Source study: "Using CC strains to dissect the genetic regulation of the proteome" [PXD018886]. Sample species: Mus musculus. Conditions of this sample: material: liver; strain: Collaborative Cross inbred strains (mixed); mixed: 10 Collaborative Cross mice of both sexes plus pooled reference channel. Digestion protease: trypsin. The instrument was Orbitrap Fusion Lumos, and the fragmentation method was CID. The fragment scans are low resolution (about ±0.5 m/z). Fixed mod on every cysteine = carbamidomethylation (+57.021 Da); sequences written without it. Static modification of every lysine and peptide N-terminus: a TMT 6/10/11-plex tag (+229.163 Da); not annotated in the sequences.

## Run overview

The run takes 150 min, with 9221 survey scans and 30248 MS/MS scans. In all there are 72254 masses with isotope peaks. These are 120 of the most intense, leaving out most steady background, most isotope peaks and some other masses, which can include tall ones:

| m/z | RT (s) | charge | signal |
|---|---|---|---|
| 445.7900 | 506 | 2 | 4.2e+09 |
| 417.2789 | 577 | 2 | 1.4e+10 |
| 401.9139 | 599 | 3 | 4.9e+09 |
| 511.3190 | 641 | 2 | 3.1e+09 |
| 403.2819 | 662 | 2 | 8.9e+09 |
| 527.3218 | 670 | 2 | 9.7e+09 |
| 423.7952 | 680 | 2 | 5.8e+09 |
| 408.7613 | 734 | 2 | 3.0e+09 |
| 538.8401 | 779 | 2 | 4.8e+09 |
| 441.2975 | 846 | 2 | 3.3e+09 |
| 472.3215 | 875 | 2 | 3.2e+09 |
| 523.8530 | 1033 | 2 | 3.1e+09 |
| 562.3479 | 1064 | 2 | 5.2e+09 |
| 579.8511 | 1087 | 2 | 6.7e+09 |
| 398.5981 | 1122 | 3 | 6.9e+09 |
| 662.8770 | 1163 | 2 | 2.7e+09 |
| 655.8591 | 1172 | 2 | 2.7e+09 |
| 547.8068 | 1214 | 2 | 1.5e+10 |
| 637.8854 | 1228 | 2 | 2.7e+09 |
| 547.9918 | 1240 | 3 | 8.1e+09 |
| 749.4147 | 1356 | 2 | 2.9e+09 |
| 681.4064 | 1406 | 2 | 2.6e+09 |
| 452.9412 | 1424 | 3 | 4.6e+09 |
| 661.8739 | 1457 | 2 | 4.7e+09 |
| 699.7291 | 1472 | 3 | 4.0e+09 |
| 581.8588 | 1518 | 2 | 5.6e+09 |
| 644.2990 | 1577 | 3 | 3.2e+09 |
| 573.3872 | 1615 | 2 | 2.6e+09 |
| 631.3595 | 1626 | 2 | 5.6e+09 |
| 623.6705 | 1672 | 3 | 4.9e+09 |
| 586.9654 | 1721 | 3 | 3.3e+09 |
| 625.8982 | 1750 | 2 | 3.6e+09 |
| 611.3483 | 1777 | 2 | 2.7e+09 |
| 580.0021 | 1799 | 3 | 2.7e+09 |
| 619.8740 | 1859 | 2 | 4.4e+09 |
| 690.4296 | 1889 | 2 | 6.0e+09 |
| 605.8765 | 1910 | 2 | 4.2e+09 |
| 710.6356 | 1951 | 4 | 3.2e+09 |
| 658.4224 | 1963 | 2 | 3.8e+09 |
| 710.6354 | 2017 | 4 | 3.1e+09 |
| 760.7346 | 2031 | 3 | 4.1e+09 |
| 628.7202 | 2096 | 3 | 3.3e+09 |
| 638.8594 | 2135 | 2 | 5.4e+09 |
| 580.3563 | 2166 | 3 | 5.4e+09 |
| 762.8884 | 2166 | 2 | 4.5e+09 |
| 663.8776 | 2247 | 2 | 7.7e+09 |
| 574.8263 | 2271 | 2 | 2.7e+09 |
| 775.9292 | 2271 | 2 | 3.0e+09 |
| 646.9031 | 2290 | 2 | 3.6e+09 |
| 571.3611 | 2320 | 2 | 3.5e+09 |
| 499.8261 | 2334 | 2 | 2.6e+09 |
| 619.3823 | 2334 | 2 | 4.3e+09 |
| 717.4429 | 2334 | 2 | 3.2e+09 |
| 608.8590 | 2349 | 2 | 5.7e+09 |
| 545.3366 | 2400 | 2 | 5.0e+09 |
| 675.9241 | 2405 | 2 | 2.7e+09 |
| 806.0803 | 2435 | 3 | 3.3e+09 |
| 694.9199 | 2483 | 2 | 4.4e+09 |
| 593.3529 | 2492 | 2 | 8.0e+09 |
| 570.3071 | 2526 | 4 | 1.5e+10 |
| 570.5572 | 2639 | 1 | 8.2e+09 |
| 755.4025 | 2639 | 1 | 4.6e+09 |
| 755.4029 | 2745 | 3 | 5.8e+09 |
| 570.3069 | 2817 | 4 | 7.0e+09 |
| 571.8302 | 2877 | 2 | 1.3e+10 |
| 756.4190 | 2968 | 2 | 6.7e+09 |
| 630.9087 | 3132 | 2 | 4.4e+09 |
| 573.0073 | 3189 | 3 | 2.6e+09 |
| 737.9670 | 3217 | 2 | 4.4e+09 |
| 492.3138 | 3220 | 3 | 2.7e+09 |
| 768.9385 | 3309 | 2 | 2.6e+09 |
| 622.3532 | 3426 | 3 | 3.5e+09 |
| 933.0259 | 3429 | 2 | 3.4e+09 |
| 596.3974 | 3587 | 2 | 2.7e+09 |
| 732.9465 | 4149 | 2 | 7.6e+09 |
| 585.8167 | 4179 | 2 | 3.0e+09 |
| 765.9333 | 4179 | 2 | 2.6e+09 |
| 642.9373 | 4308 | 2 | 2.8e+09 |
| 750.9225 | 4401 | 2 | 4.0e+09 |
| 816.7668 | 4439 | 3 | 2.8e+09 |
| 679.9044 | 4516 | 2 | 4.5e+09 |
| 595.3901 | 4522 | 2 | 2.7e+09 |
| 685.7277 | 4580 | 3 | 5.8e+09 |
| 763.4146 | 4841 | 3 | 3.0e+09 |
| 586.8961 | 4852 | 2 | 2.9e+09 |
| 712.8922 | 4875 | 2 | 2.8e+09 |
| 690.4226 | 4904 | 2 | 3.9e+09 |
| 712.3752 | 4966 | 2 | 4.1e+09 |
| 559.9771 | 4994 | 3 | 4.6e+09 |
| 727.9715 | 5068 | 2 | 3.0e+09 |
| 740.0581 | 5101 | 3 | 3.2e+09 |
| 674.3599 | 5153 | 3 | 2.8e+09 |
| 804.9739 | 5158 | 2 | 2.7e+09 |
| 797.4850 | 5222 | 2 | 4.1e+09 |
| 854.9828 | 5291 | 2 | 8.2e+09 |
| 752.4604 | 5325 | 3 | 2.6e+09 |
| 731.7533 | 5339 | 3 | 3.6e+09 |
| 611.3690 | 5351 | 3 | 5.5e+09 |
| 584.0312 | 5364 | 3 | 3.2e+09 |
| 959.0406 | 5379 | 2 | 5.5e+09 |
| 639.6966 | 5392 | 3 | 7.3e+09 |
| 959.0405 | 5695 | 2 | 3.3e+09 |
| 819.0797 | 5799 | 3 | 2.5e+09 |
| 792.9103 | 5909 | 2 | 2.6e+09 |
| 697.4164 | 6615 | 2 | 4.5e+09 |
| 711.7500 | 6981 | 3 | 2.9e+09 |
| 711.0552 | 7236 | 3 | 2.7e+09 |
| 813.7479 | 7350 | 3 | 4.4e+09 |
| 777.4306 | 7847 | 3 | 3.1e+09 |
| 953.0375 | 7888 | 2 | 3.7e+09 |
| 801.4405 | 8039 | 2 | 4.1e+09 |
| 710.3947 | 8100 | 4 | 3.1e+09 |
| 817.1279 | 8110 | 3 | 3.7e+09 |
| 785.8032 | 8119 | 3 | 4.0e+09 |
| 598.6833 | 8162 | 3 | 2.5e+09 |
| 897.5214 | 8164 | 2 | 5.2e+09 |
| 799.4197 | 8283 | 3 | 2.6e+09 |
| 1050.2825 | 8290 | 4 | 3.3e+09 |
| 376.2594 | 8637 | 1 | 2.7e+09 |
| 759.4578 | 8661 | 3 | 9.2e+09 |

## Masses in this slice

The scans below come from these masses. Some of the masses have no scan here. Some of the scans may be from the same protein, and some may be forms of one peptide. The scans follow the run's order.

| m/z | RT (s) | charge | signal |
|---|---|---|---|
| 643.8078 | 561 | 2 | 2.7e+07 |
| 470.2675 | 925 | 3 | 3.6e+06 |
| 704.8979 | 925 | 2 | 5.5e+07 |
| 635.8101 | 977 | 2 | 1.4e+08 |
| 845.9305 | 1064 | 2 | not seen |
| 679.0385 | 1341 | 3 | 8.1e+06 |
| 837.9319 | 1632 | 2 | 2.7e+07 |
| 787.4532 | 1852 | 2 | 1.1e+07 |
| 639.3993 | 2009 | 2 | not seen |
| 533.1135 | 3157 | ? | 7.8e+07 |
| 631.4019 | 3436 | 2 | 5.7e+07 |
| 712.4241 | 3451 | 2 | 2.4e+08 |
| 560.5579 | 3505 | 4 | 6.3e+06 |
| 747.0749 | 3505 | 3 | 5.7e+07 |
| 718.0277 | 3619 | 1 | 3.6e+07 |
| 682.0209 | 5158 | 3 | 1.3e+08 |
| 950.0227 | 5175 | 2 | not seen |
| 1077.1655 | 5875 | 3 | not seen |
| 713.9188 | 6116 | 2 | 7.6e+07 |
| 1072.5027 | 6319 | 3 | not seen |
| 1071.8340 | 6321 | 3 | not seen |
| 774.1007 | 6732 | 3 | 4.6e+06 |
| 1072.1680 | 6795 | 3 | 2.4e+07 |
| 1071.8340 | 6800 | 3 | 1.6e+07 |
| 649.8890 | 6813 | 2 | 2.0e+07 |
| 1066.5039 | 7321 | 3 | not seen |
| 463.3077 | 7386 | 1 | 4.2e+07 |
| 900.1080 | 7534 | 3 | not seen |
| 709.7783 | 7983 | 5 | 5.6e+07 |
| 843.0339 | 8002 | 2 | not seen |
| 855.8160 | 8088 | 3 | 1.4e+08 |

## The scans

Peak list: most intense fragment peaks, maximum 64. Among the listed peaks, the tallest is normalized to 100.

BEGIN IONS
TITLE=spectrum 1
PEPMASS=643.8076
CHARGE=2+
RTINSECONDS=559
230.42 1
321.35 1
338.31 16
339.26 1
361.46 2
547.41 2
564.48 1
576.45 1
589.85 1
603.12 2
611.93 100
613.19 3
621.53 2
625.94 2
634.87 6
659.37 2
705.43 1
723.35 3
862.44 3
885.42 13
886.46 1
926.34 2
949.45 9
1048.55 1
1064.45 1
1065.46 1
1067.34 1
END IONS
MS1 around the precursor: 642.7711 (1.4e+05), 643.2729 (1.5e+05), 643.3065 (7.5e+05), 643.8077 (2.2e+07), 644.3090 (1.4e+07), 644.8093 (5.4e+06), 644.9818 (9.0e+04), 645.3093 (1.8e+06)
Annotated peaks: 338.31 y2+, 361.46 b1+, 576.45 b4+, 723.35 b5+, 949.45 b7+, 634.87 precursor-H2O++
Top candidate: MGGTM(ox)PEYR
ID confidence: very high, 98%

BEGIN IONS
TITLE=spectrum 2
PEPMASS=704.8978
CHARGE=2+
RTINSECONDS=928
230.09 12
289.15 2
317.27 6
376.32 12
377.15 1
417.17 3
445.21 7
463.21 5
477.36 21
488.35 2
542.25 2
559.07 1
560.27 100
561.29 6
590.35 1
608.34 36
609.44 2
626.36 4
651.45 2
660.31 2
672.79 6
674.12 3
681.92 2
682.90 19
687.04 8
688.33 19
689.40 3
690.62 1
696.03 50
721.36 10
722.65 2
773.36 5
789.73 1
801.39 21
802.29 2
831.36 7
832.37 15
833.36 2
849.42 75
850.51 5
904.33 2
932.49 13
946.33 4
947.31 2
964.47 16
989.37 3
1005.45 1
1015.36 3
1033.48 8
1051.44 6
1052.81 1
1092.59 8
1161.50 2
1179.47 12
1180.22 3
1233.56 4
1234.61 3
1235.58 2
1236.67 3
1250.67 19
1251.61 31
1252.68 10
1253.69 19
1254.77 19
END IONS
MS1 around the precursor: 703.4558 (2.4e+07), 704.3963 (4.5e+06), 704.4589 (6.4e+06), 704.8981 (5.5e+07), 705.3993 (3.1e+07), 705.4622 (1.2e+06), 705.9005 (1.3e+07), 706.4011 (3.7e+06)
Annotated peaks: 376.32 y1+, 477.36 y2+, 608.34 y3+, 721.36 y4+, 849.42 y5+, 964.47 y6+, 1092.59 y7+, 317.27 b1+, 445.21 b2+, 560.27 b3+, 688.33 b4+, 801.39 b5+, 932.49 b6+, 1033.48 b7+, 832.37 y5-NH3+, 542.25 b3-H2O+, 1015.36 b7-H2O+, 289.15 a1+, 417.17 a2+, 773.36 a5+, 696.03 precursor-H2O++, 377.15 y1+ isotope, 561.29 b3+ isotope, 609.44 y3+ isotope, 689.40 b4+ isotope, 802.29 b5+ isotope, 833.36 y5-NH3+ isotope, 850.51 y5+ isotope
Top candidate: SQDQIMTK
ID confidence: very high, 99%

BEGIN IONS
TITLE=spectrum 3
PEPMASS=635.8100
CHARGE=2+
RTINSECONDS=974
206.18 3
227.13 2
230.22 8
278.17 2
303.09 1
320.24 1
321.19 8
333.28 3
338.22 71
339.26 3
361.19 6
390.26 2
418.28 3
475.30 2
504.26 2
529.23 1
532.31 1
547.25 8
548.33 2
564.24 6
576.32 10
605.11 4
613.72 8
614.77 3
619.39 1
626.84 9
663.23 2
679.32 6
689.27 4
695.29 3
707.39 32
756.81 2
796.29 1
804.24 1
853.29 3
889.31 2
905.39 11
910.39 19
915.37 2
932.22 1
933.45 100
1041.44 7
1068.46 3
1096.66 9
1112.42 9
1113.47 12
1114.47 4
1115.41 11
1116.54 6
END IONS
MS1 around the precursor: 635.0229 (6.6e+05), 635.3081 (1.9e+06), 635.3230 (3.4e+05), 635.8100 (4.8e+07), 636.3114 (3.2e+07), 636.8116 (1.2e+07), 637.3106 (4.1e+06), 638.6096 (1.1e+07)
Against scan 1, this peptide measures about 16.00 Da lighter. The peaks in common include scan 1's b1+, b4+ and y2+. Moved by the same mass: that scan's b5+ to 707.39, b7+ to 933.45.
Annotated peaks: 338.22 y2+, 564.24 y4+, 695.29 y5+, 853.29 y7+, 910.39 y8+, 361.19 b1+, 418.28 b2+, 475.30 b3+, 576.32 b4+, 707.39 b5+, 933.45 b7+, 1096.66 b8+, 321.19 y2-NH3+, 547.25 y4-NH3+, 689.27 b5-H2O+, 915.37 b7-H2O+, 333.28 a1+, 390.26 a2+, 679.32 a5+, 905.39 a7+, 1068.46 a8+, 626.84 precursor-H2O++
Top candidate: MGGTMPEYR
ID confidence: very high, 99%

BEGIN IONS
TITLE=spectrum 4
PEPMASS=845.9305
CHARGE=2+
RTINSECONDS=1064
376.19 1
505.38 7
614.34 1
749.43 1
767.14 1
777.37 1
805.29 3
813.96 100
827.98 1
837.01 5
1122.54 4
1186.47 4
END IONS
Annotated peaks: 376.19 y1+, 505.38 y2+, 614.34 b4+, 777.37 b5+, 1186.47 b8+, 837.01 precursor-H2O++
Top candidate: AQGQYM(ox)FDEK
ID confidence: high, 90%

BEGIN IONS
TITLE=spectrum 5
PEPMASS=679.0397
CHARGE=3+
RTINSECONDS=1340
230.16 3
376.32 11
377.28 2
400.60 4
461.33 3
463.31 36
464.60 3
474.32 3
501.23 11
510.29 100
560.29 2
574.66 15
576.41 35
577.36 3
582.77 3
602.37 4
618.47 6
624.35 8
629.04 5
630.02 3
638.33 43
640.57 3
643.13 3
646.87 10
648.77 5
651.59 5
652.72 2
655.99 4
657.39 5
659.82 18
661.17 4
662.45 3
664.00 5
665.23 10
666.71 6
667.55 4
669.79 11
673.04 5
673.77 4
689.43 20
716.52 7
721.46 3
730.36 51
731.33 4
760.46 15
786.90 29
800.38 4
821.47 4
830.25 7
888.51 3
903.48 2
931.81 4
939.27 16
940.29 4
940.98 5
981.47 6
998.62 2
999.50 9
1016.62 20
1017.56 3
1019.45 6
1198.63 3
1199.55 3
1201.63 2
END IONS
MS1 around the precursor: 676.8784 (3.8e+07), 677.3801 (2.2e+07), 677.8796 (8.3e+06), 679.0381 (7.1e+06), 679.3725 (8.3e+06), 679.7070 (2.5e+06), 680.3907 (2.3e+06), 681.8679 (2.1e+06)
Annotated peaks: 376.32 y1+, 463.31 y2+, 576.41 y3+, 689.43 y4+, 760.46 y5+, 888.51 y6+, 1016.62 y7+, 657.39 b4+, 1019.45 b7+, 510.29 b7++, 574.66 b8++, 638.33 b9++, 673.77 b10++, 730.36 b11++, 786.90 b12++, 998.62 y7-H2O+, 999.50 y7-NH3+, 1201.63 y9-NH3+, 800.38 b5-NH3+, 501.23 b2+ or b7-H2O++, 665.23 b10-H2O++ or b10-NH3++, 377.28 y1+ isotope, 577.36 y3+ isotope, 1017.56 y7+ isotope
Top candidate: RN(deam)GVCSDQQALLSK
ID confidence: very high, 98%

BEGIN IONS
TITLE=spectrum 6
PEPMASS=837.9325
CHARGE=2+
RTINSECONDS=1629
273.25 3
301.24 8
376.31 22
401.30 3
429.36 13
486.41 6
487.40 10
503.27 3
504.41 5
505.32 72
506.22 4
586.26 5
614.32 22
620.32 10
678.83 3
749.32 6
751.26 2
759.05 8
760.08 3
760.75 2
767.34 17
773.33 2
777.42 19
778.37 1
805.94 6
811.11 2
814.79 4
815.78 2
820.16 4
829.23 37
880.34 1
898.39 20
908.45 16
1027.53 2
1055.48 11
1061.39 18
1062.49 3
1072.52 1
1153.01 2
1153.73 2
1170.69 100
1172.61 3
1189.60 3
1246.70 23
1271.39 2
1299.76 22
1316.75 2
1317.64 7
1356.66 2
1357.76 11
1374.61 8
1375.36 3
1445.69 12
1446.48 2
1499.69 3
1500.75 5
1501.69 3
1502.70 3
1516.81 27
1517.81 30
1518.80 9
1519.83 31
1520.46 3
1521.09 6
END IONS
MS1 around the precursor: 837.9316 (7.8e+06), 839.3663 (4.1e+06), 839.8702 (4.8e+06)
Against scan 4, this peptide measures about 16.00 Da lighter. Shared peaks include scan 4's b4+, b5+, y1+ and y2+. Moved by the same mass: that scan's b8+ to 1170.69.
Annotated peaks: 376.31 y1+, 505.32 y2+, 620.32 y3+, 767.34 y4+, 898.39 y5+, 1061.39 y6+, 1189.60 y7+, 1246.70 y8+, 1374.61 y9+, 301.24 b1+, 429.36 b2+, 486.41 b3+, 614.32 b4+, 777.42 b5+, 908.45 b6+, 1055.48 b7+, 1170.69 b8+, 1299.76 b9+, 487.40 y2-H2O+, 1172.61 y7-NH3+, 1356.66 y9-H2O+, 678.83 y9-H2O++, 273.25 a1+, 401.30 a2+, 1027.53 a7+, 829.23 precursor-H2O++, 506.22 y2+ isotope, 778.37 b5+ isotope, 1062.49 y6+ isotope
Top candidate: AQGQYMFDEK
ID confidence: very high, 99%

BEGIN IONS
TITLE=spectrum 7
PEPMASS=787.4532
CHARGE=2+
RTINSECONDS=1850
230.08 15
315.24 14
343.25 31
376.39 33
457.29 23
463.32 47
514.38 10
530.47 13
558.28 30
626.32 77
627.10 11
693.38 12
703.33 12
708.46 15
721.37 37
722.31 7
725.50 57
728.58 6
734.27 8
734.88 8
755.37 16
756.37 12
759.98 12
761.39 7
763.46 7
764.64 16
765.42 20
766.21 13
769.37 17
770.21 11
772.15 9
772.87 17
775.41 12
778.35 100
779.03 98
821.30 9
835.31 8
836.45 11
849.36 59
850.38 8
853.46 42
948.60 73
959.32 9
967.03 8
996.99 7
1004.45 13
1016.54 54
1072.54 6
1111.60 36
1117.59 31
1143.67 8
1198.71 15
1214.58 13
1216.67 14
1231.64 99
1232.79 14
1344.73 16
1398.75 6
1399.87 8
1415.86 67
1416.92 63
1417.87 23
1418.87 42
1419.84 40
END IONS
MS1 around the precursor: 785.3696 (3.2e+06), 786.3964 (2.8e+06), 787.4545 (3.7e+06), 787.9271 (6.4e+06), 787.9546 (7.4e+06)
Annotated peaks: 376.39 y1+, 463.32 y2+, 626.32 y3+, 725.50 y4+, 853.46 y5+, 1016.54 y6+, 1117.59 y7+, 1231.64 y8+, 343.25 b1+, 457.29 b2+, 558.28 b3+, 721.37 b4+, 849.36 b5+, 948.60 b6+, 1111.60 b7+, 1198.71 b8+, 708.46 y4-NH3+, 836.45 y5-NH3+, 1214.58 y8-NH3+, 703.33 b4-H2O+, 315.24 a1+, 530.47 a3+, 693.38 a4+, 778.35 precursor-H2O++, 722.31 b4+ isotope, 850.38 b5+ isotope, 1232.79 y8+ isotope
Top candidate: INTYQVYSK
ID confidence: very high, 99%

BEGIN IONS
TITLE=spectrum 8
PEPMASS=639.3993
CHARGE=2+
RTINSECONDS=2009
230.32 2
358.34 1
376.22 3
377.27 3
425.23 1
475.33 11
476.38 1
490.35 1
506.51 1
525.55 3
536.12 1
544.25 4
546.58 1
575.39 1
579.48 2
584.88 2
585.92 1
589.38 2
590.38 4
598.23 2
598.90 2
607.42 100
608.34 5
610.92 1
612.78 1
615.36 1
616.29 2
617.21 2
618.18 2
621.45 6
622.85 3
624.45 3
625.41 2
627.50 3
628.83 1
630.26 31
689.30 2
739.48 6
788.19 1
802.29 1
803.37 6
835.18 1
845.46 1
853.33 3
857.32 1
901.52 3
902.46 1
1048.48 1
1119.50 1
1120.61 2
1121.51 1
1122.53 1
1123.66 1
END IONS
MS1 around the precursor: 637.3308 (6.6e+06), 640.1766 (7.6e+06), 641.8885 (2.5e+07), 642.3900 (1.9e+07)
Annotated peaks: 376.22 y1+, 475.33 y2+, 590.38 y3+, 689.30 y4+, 901.52 y6+, 377.27 b1+, 803.37 b5+, 630.26 precursor-H2O++, 476.38 y2+ isotope
Top candidate: M(ox)VIVDVK
ID confidence: very high, 99%

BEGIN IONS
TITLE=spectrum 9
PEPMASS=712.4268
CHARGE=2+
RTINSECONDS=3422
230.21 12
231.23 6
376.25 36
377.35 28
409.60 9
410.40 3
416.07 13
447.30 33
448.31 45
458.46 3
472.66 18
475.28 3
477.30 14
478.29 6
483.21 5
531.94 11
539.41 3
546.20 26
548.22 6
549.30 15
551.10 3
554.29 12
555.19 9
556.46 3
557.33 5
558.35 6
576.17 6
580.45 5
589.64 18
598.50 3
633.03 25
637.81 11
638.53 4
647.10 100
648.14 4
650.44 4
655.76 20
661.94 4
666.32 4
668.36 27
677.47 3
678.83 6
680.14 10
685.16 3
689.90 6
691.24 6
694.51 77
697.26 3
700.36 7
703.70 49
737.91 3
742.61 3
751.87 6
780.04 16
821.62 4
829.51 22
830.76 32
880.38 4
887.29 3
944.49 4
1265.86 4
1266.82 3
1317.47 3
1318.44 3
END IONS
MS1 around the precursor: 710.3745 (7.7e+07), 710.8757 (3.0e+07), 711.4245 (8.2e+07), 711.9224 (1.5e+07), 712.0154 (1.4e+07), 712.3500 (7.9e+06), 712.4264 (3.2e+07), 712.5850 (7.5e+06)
Annotated peaks: no assignments
Top candidate: unidentified

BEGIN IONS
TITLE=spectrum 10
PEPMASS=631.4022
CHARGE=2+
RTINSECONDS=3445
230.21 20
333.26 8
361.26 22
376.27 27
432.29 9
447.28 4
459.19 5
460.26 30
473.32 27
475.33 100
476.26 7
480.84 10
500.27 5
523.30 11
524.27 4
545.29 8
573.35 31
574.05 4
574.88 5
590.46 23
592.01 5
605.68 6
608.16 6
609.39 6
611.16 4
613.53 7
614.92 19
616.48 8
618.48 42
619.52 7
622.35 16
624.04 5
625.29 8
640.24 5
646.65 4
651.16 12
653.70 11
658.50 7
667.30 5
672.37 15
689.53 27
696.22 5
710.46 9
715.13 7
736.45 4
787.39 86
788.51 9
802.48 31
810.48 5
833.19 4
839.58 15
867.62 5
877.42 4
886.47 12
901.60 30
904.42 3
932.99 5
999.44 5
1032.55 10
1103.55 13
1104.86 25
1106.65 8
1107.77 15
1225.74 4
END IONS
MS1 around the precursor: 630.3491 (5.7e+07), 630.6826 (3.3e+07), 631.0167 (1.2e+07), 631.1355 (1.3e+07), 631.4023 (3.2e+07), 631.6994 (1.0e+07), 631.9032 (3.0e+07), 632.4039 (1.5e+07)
Against scan 8, this peptide measures about 15.99 Da lighter. Recurring here: that scan's y1+, y2+, y3+, y4+ and y6+. Moved by the same mass: scan 8's b1+ to 361.26, b5+ to 787.39.
Annotated peaks: 376.27 y1+, 475.33 y2+, 590.46 y3+, 689.53 y4+, 802.48 y5+, 901.60 y6+, 361.26 b1+, 460.26 b2+, 573.35 b3+, 672.37 b4+, 787.39 b5+, 886.47 b6+, 333.26 a1+, 432.29 a2+, 545.29 a3+, 622.35 precursor-H2O++, 476.26 y2+ isotope, 788.51 b5+ isotope
Top candidate: MVIVDVK
ID confidence: very high, 99%

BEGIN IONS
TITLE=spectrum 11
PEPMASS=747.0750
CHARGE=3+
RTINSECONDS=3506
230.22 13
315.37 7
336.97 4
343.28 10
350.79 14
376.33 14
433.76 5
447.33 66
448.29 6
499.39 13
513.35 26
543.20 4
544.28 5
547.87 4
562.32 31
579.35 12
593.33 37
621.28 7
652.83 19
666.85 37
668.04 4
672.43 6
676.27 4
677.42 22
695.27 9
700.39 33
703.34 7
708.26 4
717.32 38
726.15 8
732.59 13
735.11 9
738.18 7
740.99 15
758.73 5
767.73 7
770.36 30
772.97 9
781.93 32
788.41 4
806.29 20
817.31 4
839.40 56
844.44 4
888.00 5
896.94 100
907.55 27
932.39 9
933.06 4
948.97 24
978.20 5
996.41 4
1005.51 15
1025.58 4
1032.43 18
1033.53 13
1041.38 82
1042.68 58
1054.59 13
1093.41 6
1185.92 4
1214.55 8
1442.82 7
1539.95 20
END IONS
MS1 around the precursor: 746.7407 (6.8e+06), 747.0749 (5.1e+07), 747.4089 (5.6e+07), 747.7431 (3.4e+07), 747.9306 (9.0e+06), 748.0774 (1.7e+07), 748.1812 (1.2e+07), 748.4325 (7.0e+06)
Annotated peaks: 376.33 y1+, 447.33 y2+, 562.32 y3+, 677.42 y4+, 806.29 y5+, 907.55 y6+, 1054.59 y7+, 1214.55 y8+, 1442.82 y10+, 1539.95 y11+, 770.36 y11++, 948.97 y12++, 343.28 b1+, 700.39 b2+, 350.79 b2++, 1025.58 b5+, 513.35 b5++, 1185.92 b6+, 593.33 b6++, 666.85 b7++, 717.32 b8++, 781.93 b9++, 839.40 b10++, 896.94 b11++, 932.39 b12++, 544.28 y3-H2O+, 788.41 y5-H2O+, 772.97 b9-H2O++, 888.00 b11-H2O++, 315.37 a1+, 672.43 a2+, 448.29 y2+ isotope
Top candidate: IKPPMCFTEDDAK
ID confidence: very high, 99%

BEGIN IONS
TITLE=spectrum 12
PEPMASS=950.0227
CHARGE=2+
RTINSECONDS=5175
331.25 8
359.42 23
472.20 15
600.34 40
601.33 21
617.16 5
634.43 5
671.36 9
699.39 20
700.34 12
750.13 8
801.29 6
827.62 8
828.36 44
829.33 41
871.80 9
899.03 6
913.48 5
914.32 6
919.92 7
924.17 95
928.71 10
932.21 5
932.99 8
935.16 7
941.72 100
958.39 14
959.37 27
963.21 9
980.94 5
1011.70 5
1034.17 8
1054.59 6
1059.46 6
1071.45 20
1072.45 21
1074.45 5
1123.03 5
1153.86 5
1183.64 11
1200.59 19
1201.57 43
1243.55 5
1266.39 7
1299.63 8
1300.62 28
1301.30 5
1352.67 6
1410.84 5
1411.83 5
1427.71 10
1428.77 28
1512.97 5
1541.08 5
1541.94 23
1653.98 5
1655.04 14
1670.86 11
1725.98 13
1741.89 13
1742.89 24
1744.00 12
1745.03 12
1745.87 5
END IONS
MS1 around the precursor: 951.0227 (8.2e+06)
Annotated peaks: 634.43 y6+, 958.39 y9+, 1071.45 y10+, 1200.59 y11+, 1299.63 y12+, 1427.71 y13+, 359.42 b1+, 472.20 b2+, 600.34 b3+, 699.39 b4+, 828.36 b5+, 1352.67 b10+, 1653.98 b13+, 617.16 y6-NH3+, 1054.59 y10-NH3+, 1183.64 y11-NH3+, 1410.84 y13-NH3+, 331.25 a1+, 671.36 a4+, 913.48 a6+, 601.33 b3+ isotope, 1411.83 y13-NH3+ isotope
Top candidate: EIQVELPNLSATEAR
ID confidence: very high, 99%

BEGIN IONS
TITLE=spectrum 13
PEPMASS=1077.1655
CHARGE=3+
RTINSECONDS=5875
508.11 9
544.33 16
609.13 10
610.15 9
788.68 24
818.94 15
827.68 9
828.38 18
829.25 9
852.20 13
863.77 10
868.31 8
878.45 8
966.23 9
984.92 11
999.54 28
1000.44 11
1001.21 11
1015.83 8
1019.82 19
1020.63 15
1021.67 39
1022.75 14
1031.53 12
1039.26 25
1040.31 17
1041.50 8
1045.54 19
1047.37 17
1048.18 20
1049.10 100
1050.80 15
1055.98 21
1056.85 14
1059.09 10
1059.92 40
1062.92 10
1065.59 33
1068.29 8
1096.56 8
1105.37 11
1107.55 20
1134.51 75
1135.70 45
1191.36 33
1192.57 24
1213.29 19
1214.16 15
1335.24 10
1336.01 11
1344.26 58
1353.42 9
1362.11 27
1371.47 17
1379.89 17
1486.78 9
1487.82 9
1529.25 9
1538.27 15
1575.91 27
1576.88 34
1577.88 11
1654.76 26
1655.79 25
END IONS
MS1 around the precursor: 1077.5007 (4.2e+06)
Annotated peaks: 508.11 y4+, 609.13 y5+, 852.20 y7+, 999.54 y8+, 1486.78 y12+, 1654.76 y14+, 878.45 y15++, 1105.37 y20++, 1021.67 b7+, 1134.51 b8+, 1191.36 b9+, 1575.91 b13+, 788.68 b13++, 1059.92 b18++, 1000.44 y8+ isotope, 1022.75 b7+ isotope, 1135.70 b8+ isotope, 1487.82 y12+ isotope, 1655.79 y14+ isotope
Top candidate: NFPSSCVLGPEGTPASWTLM(ox)DQTGEM(ox)R
ID confidence: high, 90%

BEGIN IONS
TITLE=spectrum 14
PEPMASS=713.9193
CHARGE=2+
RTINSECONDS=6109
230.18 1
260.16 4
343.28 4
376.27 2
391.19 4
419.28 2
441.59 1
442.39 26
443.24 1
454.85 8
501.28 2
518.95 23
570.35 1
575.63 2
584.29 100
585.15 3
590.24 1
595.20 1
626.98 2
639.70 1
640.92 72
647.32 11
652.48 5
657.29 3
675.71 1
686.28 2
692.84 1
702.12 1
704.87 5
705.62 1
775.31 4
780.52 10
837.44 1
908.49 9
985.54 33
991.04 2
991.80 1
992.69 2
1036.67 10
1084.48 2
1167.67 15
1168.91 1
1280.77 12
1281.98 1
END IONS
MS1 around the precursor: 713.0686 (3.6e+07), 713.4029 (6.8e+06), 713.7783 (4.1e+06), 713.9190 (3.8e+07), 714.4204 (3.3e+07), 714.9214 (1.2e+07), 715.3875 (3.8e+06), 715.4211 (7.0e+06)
Annotated peaks: 260.16 y2+, 391.19 y3+, 647.32 y6+, 775.31 y7+, 985.54 y9+, 1084.48 y10+, 343.28 b1+, 442.39 b2+, 652.48 b4+, 780.52 b5+, 908.49 b7+, 1036.67 b8+, 1167.67 b9+, 1280.77 b10+, 704.87 precursor-H2O++, 443.24 b2+ isotope
Top candidate: IVPLQGAQMLQ
ID confidence: very high, 99%

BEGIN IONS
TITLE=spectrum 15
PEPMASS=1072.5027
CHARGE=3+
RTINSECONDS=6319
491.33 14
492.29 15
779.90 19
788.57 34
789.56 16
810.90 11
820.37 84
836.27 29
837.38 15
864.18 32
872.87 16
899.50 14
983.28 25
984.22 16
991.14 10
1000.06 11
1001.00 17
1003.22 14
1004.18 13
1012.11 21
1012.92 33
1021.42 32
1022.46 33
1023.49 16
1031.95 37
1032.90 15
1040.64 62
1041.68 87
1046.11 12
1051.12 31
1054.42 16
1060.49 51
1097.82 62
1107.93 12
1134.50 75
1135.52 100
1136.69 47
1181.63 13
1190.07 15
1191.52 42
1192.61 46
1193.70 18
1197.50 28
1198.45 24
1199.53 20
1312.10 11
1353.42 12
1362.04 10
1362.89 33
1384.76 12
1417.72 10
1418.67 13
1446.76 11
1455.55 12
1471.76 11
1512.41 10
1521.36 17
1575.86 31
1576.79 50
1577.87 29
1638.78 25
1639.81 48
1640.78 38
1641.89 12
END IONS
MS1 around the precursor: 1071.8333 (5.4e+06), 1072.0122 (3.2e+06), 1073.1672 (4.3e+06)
Annotated peaks: 492.29 y4+, 1384.76 y11+, 1471.76 y12+, 1639.81 y14+, 820.37 y14++, 899.50 y16++, 1012.92 y18++, 1097.82 y20++, 1362.89 y25++, 491.33 b2+, 1021.42 b7+, 1134.50 b8+, 1191.52 b9+, 1417.72 b11+, 1575.86 b13+, 788.57 b13++, 872.87 b15++, 1190.07 b20++, 1312.10 b22++, 1362.04 b23++, 1455.55 b25++, 1000.06 b17-H2O++, 1640.78 y14+ isotope
Top candidate: NFPSSCVLGPEGTPASWTLM(ox)DQ(deam)TGEMR isolated at M+1
ID confidence: low, 45%
Could also be: NFPSSCVLGPEGTPASWTLM(ox)DQTGEMR isolated at M+2 - very low, 35%; NFPSSCVLGPEGTPASWTLMDQTGEM(ox)R isolated at M+2 - very low, 5%

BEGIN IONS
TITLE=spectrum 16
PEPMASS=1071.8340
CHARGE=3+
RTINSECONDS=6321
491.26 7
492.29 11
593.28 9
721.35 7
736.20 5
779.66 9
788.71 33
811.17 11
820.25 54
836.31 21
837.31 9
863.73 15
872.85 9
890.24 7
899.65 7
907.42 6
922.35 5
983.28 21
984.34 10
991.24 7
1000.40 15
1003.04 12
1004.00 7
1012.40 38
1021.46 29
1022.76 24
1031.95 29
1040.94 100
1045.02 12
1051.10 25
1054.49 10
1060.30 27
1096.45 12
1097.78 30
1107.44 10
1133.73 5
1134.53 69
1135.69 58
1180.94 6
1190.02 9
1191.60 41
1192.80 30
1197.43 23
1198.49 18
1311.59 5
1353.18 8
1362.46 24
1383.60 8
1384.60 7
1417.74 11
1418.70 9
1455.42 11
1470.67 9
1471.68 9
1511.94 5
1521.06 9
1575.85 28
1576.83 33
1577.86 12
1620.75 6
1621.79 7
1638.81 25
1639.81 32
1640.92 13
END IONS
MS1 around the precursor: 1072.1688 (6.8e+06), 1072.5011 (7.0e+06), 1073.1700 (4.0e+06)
Against scan 13, the neutral mass is about 15.99 Da lighter. The peaks in common include that scan's b7+, b8+, b9+, b13+ and b13++. Shifted by that mass: that scan's y5+ to 593.28, y7+ to 836.31, y8+ to 983.28, y12+ to 1470.67, y14+ to 1638.81.
Annotated peaks: 593.28 y5+, 721.35 y6+, 836.31 y7+, 983.28 y8+, 1096.45 y9+, 1197.43 y10+, 1383.60 y11+, 1470.67 y12+, 1638.81 y14+, 820.25 y14++, 1012.40 y18++, 1040.94 y19++, 1362.46 y25++, 491.26 b2+, 922.35 b6+, 1021.46 b7+, 1134.53 b8+, 1191.60 b9+, 1417.74 b11+, 1575.85 b13+, 788.71 b13++, 872.85 b15++, 1190.02 b20++, 1311.59 b22++, 1620.75 y14-H2O+, 1003.04 y18-H2O++, 492.29 y4+ or y8++, 1031.95 y19-NH3++ or y19-H2O++, 837.31 y7+ isotope, 984.34 y8+ isotope, 1135.69 b8+ isotope, 1192.80 b9+ isotope, 1198.49 y10+ isotope, 1384.60 y11+ isotope, 1418.70 b11+ isotope, 1471.68 y12+ isotope, 1576.83 b13+ isotope
Top candidate: NFPSSCVLGPEGTPASWTLM(ox)DQTGEMR
ID confidence: very high, 99%

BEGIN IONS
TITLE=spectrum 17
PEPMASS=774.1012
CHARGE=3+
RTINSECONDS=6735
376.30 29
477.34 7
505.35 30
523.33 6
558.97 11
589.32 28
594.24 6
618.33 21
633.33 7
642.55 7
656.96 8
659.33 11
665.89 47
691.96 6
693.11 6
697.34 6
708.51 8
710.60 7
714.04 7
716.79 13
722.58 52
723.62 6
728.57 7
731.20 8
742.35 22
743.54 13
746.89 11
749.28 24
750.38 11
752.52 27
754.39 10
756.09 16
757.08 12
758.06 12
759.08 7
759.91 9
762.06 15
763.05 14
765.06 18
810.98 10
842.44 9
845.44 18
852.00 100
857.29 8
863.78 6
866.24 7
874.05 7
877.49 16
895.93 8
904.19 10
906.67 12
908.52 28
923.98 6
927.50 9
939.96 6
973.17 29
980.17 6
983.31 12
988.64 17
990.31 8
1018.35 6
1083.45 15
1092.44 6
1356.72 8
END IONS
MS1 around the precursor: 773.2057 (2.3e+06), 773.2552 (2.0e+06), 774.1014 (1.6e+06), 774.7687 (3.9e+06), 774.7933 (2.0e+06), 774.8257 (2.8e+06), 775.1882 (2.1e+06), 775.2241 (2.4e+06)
Annotated peaks: 376.30 y1+, 505.35 y2+, 618.33 y3+, 749.28 y4+, 877.49 y5+, 633.33 y8++, 697.34 y10++, 589.32 b3+, 927.50 b6+, 665.89 b10++, 722.58 b11++, 852.00 b13++, 908.52 b14++, 973.17 b15++, 752.52 y11-H2O++, 656.96 b10-H2O++, 750.38 y4+ isotope
Top candidate: M(ox)IVPLQGAQM(ox)LQMLEK
ID confidence: very high, 99%

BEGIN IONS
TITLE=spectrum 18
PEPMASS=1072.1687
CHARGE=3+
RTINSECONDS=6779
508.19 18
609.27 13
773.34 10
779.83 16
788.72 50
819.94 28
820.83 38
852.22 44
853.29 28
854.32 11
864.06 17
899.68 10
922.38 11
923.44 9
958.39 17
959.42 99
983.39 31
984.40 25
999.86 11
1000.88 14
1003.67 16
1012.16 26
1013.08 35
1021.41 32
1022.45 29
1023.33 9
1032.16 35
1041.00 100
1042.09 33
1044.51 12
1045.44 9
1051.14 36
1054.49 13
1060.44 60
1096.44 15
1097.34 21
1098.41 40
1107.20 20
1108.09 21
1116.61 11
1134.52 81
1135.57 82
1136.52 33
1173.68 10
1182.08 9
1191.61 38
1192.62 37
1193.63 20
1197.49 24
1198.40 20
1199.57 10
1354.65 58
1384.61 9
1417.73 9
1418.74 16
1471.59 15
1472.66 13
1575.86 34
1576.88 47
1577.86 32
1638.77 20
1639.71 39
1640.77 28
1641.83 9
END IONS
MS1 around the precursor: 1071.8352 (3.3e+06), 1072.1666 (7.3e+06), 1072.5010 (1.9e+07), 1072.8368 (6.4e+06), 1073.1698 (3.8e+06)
Annotated peaks: 508.19 y4+, 609.27 y5+, 852.22 y7+, 983.39 y8+, 1096.44 y9+, 1197.49 y10+, 1638.77 y14+, 819.94 y14++, 1012.16 y18++, 1097.34 y20++, 922.38 b6+, 1021.41 b7+, 1134.52 b8+, 1191.61 b9+, 1417.73 b11+, 1575.86 b13+, 788.72 b13++, 1107.20 b19-H2O++, 853.29 y7+ isotope, 984.40 y8+ isotope, 1198.40 y10+ isotope
Top candidate: NFPSSCVLGPEGTPASWTLMDQTGEM(ox)R isolated at M+1
ID confidence: moderate, 80%
Could also be: N(deam)FPSSCVLGPEGTPASWTLMDQTGEM(ox)R - very low, 5%

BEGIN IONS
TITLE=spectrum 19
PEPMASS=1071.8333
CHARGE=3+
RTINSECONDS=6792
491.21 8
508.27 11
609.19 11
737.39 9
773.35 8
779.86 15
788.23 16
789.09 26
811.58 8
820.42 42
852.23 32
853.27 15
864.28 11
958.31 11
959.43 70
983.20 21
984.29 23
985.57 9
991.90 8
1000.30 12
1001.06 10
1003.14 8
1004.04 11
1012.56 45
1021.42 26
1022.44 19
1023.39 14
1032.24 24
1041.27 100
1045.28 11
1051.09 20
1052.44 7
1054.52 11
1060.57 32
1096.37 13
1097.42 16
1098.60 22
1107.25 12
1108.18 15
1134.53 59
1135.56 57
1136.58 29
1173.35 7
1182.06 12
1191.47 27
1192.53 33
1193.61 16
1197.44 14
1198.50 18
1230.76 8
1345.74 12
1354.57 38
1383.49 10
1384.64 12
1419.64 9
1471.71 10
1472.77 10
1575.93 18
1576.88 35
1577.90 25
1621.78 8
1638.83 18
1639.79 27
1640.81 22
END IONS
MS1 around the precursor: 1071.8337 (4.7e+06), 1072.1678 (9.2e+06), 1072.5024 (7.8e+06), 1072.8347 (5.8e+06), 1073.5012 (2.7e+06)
The same precursor as scan 16, but 8 min later. A modification may sit on another residue here, which would move the fragments between the two sites. The peaks in common include scan 16's b7+, b8+, b9+, b13++, y8+, y9+, y10+ and y11+.
Annotated peaks: 508.27 y4+, 609.19 y5+, 737.39 y6+, 852.23 y7+, 983.20 y8+, 1096.37 y9+, 1197.44 y10+, 1383.49 y11+, 1097.42 y20++, 491.21 b2+, 1021.42 b7+, 1134.53 b8+, 1191.47 b9+, 788.23 b13++, 811.58 y14-NH3++, 1230.76 b21-NH3++, 853.27 y7+ isotope, 1022.44 b7+ isotope
Top candidate: NFPSSCVLGPEGTPASWTLMDQTGEM(ox)R
ID confidence: very high, 99%

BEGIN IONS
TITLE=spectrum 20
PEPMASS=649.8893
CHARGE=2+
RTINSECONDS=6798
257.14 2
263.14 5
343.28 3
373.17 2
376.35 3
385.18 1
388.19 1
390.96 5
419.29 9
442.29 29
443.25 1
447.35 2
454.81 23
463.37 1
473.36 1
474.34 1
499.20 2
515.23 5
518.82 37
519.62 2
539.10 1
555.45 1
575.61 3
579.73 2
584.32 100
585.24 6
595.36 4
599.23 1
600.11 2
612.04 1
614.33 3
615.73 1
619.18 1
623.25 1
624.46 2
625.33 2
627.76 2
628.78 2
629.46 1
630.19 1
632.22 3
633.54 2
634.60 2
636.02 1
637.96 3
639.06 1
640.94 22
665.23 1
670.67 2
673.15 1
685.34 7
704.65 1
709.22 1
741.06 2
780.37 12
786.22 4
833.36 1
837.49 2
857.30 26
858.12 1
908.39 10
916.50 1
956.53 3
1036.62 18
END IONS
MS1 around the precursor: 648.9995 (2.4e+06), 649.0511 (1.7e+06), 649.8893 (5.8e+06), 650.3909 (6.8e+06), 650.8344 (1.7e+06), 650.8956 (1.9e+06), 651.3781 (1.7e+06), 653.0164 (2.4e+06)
Compared with scan 14, this peptide measures about 128.06 Da lighter. Shared peaks include that scan's b1+, b2+, b5+, b7+ and b8+. Moved by the same mass: scan 14's y3+ to 263.14 (y2+ here), y6+ to 518.82 (y5+ here), y9+ to 857.30 (y8+ here), y10+ to 956.53 (y9+ here).
Annotated peaks: 263.14 y2+, 390.96 y3+, 518.82 y5+, 857.30 y8+, 956.53 y9+, 343.28 b1+, 442.29 b2+, 780.37 b5+, 837.49 b6+, 908.39 b7+, 1036.62 b8+, 373.17 y3-H2O+, 624.46 a4+, 640.94 precursor-H2O++, 443.25 b2+ isotope, 858.12 y8+ isotope
Top candidate: IVPLQGAQML
ID confidence: very high, 99%

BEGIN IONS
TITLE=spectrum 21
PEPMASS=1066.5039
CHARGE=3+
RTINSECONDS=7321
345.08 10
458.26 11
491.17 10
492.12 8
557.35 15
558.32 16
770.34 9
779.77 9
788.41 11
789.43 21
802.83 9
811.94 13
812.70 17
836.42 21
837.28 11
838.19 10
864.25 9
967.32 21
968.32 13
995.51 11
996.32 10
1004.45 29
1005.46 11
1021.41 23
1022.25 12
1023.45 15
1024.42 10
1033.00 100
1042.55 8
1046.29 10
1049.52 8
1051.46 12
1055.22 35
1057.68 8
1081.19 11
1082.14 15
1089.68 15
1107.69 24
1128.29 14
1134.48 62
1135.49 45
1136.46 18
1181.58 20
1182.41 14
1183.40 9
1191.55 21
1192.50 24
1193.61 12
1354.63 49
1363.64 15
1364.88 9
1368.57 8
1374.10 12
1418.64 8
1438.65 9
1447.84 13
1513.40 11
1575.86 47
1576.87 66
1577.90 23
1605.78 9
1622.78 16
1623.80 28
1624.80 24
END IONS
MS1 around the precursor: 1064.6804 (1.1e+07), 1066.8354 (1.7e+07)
Against scan 19, this peptide measures about 15.99 Da lighter. Recurring here: that scan's b2+, b7+, b8+, b9+ and b13++. Moved by the same mass: that scan's y7+ to 836.42, y8+ to 967.32, y10+ to 1181.58.
Annotated peaks: 836.42 y7+, 967.32 y8+, 1181.58 y10+, 1622.78 y14+, 811.94 y14++, 491.17 b2+, 1021.41 b7+, 1134.48 b8+, 1191.55 b9+, 1575.86 b13+, 788.41 b13++, 1418.64 y26-H2O++, 1004.45 b7-NH3+ or y18++, 837.28 y7+ isotope, 968.32 y8+ isotope, 1022.25 b7+ isotope, 1135.49 b8+ isotope, 1182.41 y10+ isotope
Top candidate: NFPSSCVLGPEGTPASWTLMDQTGEMR
ID confidence: high, 90%

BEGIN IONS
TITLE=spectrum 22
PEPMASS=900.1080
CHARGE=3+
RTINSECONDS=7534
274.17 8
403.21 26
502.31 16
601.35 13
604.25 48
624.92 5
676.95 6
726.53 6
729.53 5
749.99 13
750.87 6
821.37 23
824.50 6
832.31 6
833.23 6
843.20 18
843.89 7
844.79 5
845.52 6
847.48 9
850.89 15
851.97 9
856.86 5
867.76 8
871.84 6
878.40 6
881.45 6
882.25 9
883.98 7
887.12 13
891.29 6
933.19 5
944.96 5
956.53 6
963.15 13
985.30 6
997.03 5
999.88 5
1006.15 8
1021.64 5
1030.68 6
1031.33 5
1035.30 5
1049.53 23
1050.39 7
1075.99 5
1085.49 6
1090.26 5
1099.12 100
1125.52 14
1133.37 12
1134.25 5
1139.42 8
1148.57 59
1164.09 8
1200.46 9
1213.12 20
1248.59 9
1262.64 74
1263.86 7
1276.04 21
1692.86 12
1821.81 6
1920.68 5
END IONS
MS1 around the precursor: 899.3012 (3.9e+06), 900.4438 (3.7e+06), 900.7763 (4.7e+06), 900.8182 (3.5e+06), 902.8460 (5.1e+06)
Annotated peaks: 274.17 y2+, 403.21 y3+, 502.31 y4+, 601.35 y5+, 729.53 y6+, 843.20 y7+, 956.53 y8+, 1085.49 y9+, 1200.46 y10+, 604.25 b4+, 832.31 b6+, 963.15 b7+, 1133.37 b9+, 1248.59 b10+, 749.99 b12++, 871.84 b14++, 985.30 b16++, 1049.53 b17++, 1099.12 b18++, 1148.57 b19++, 1213.12 b20++, 1262.64 b21++, 1139.42 b19-H2O++, 1134.25 b9+ isotope
Top candidate: AM(ox)GVPMMGLDYSDEINQVVEVR
ID confidence: high, 95%

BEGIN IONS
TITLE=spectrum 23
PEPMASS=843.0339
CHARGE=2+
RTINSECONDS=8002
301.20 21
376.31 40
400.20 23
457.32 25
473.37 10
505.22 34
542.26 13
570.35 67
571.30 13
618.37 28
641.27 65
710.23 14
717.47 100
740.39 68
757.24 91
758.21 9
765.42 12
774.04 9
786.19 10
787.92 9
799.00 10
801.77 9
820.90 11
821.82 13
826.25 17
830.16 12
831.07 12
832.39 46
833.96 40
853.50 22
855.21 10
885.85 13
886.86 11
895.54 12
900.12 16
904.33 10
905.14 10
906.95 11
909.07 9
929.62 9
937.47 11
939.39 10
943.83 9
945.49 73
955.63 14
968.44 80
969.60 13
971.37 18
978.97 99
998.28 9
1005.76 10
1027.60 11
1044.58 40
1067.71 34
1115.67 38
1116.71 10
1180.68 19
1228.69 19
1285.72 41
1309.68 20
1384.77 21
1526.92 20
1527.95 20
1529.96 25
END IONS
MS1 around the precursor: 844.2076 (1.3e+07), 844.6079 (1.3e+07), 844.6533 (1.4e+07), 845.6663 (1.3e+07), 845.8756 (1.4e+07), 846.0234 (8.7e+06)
Annotated peaks: 376.31 y1+, 505.22 y2+, 618.37 y3+, 717.47 y4+, 832.39 y5+, 945.49 y6+, 473.37 y6++, 1044.58 y7+, 1115.67 y8+, 1228.69 y9+, 1285.72 y10+, 1384.77 y11+, 301.20 b1+, 400.20 b2+, 457.32 b3+, 570.35 b4+, 641.27 b5+, 740.39 b6+, 853.50 b7+, 968.44 b8+, 1067.71 b9+, 1180.68 b10+, 1309.68 b11+, 1027.60 y7-NH3+, 542.26 a4+, 833.96 precursor-H2O++, 571.30 b4+ isotope, 969.60 b8+ isotope, 1116.71 y8+ isotope
Top candidate: AVGLAVLDVIEK
ID confidence: very high, 99%

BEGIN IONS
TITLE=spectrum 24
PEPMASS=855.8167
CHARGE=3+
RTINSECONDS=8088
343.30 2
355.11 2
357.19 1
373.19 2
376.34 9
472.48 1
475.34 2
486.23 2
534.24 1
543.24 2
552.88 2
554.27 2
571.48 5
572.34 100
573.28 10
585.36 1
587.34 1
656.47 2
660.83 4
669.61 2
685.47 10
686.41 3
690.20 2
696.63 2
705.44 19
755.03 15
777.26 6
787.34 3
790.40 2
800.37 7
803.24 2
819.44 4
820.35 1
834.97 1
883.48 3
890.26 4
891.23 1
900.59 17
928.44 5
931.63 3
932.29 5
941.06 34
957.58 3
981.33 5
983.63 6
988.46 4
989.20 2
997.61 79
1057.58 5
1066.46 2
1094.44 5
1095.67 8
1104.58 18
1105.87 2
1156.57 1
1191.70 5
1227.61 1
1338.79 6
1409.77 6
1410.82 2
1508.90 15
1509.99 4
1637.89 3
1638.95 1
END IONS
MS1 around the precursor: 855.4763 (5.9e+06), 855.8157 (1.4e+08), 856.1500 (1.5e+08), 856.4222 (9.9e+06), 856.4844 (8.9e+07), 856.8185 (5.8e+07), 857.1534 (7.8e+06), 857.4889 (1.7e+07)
Annotated peaks: 376.34 y1+, 572.34 y3+, 685.47 y4+, 800.37 y5+, 928.44 y6+, 1057.58 y7+, 890.26 y14++, 787.34 b5+, 900.59 b6+, 957.58 b7+, 1104.58 b8+, 1191.70 b9+, 1338.79 b10+, 1409.77 b11+, 705.44 b11++, 1508.90 b12+, 755.03 b12++, 1637.89 b13+, 819.44 b13++, 997.61 b16++, 1095.67 b18++, 931.63 y15-H2O++, 660.83 b10-H2O++, 988.46 b16-H2O++, 573.28 y3+ isotope, 1410.82 b11+ isotope, 1509.99 b12+ isotope, 1638.95 b13+ isotope
Top candidate: LTNQTLGFSFAVEQDIPVK
ID confidence: very high, 99%

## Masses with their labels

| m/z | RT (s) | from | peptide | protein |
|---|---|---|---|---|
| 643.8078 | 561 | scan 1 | MGGTM(ox)PEYR | Glyat |
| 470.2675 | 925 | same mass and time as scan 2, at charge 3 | SQDQIMTK | Glyat |
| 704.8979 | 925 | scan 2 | SQDQIMTK | Glyat |
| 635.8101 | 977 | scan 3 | MGGTMPEYR | Glyat |
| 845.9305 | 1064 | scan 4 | AQGQYM(ox)FDEK | Etnppl |
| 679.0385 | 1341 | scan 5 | RN(deam)GVCSDQQALLSK | Etnppl |
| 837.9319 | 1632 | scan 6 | AQGQYMFDEK | Etnppl |
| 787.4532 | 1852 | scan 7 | INTYQVYSK | Glyat |
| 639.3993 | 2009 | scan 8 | M(ox)VIVDVK | Pzp |
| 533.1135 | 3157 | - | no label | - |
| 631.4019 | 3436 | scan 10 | MVIVDVK | Pzp |
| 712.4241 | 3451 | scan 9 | no label | - |
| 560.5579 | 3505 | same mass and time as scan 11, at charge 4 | IKPPMCFTEDDAK | Etnppl |
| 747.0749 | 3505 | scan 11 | IKPPMCFTEDDAK | Etnppl |
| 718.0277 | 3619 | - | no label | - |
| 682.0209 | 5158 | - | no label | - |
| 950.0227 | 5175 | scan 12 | EIQVELPNLSATEAR | Etnppl |
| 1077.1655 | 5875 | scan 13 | NFPSSCVLGPEGTPASWTLM(ox)DQTGEM(ox)R | Glyat |
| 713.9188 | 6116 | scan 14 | IVPLQGAQMLQ | Glyat |
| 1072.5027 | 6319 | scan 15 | NFPSSCVLGPEGTPASWTLM(ox)DQ(deam)TGEMR isolated at M+1 (modification uncertain) | Glyat |
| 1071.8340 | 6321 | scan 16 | NFPSSCVLGPEGTPASWTLM(ox)DQTGEMR | Glyat |
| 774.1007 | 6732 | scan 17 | M(ox)IVPLQGAQM(ox)LQMLEK | Glyat |
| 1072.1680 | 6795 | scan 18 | NFPSSCVLGPEGTPASWTLMDQTGEM(ox)R isolated at M+1 (uncertain) | Glyat |
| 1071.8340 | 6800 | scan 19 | NFPSSCVLGPEGTPASWTLMDQTGEM(ox)R | Glyat |
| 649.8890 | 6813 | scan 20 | IVPLQGAQML | Glyat |
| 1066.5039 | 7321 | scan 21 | NFPSSCVLGPEGTPASWTLMDQTGEMR | Glyat |
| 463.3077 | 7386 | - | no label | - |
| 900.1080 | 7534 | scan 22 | AM(ox)GVPMMGLDYSDEINQVVEVR | Pzp |
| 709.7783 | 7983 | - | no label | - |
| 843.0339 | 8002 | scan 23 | AVGLAVLDVIEK | Etnppl |
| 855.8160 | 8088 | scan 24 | LTNQTLGFSFAVEQDIPVK | Pzp |

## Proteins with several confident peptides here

- Scans 1, 2, 3, 7, 13, 14, 15, 16, 17, 18, 19, 20 and 21: 7 peptides of Glycine N-acyltransferase (Glyat, Q91XE0). These scans cover residues 1-16, 73-81, 203-238 and 249-256 of its 296 residues.
- Scans 4, 5, 6, 11, 12 and 23: 5 peptides of Ethanolamine-phosphate phospho-lyase (Etnppl, Q8BWU8). These scans cover residues 36-45, 318-329, 411-423, 461-475 and 482-495 of its 499 residues.
- Scans 8, 10, 22 and 24: 3 peptides of Pregnancy zone protein (Pzp, Q61838). These scans cover residues 719-740, 1397-1403 and 1441-1459 of its 1495 residues.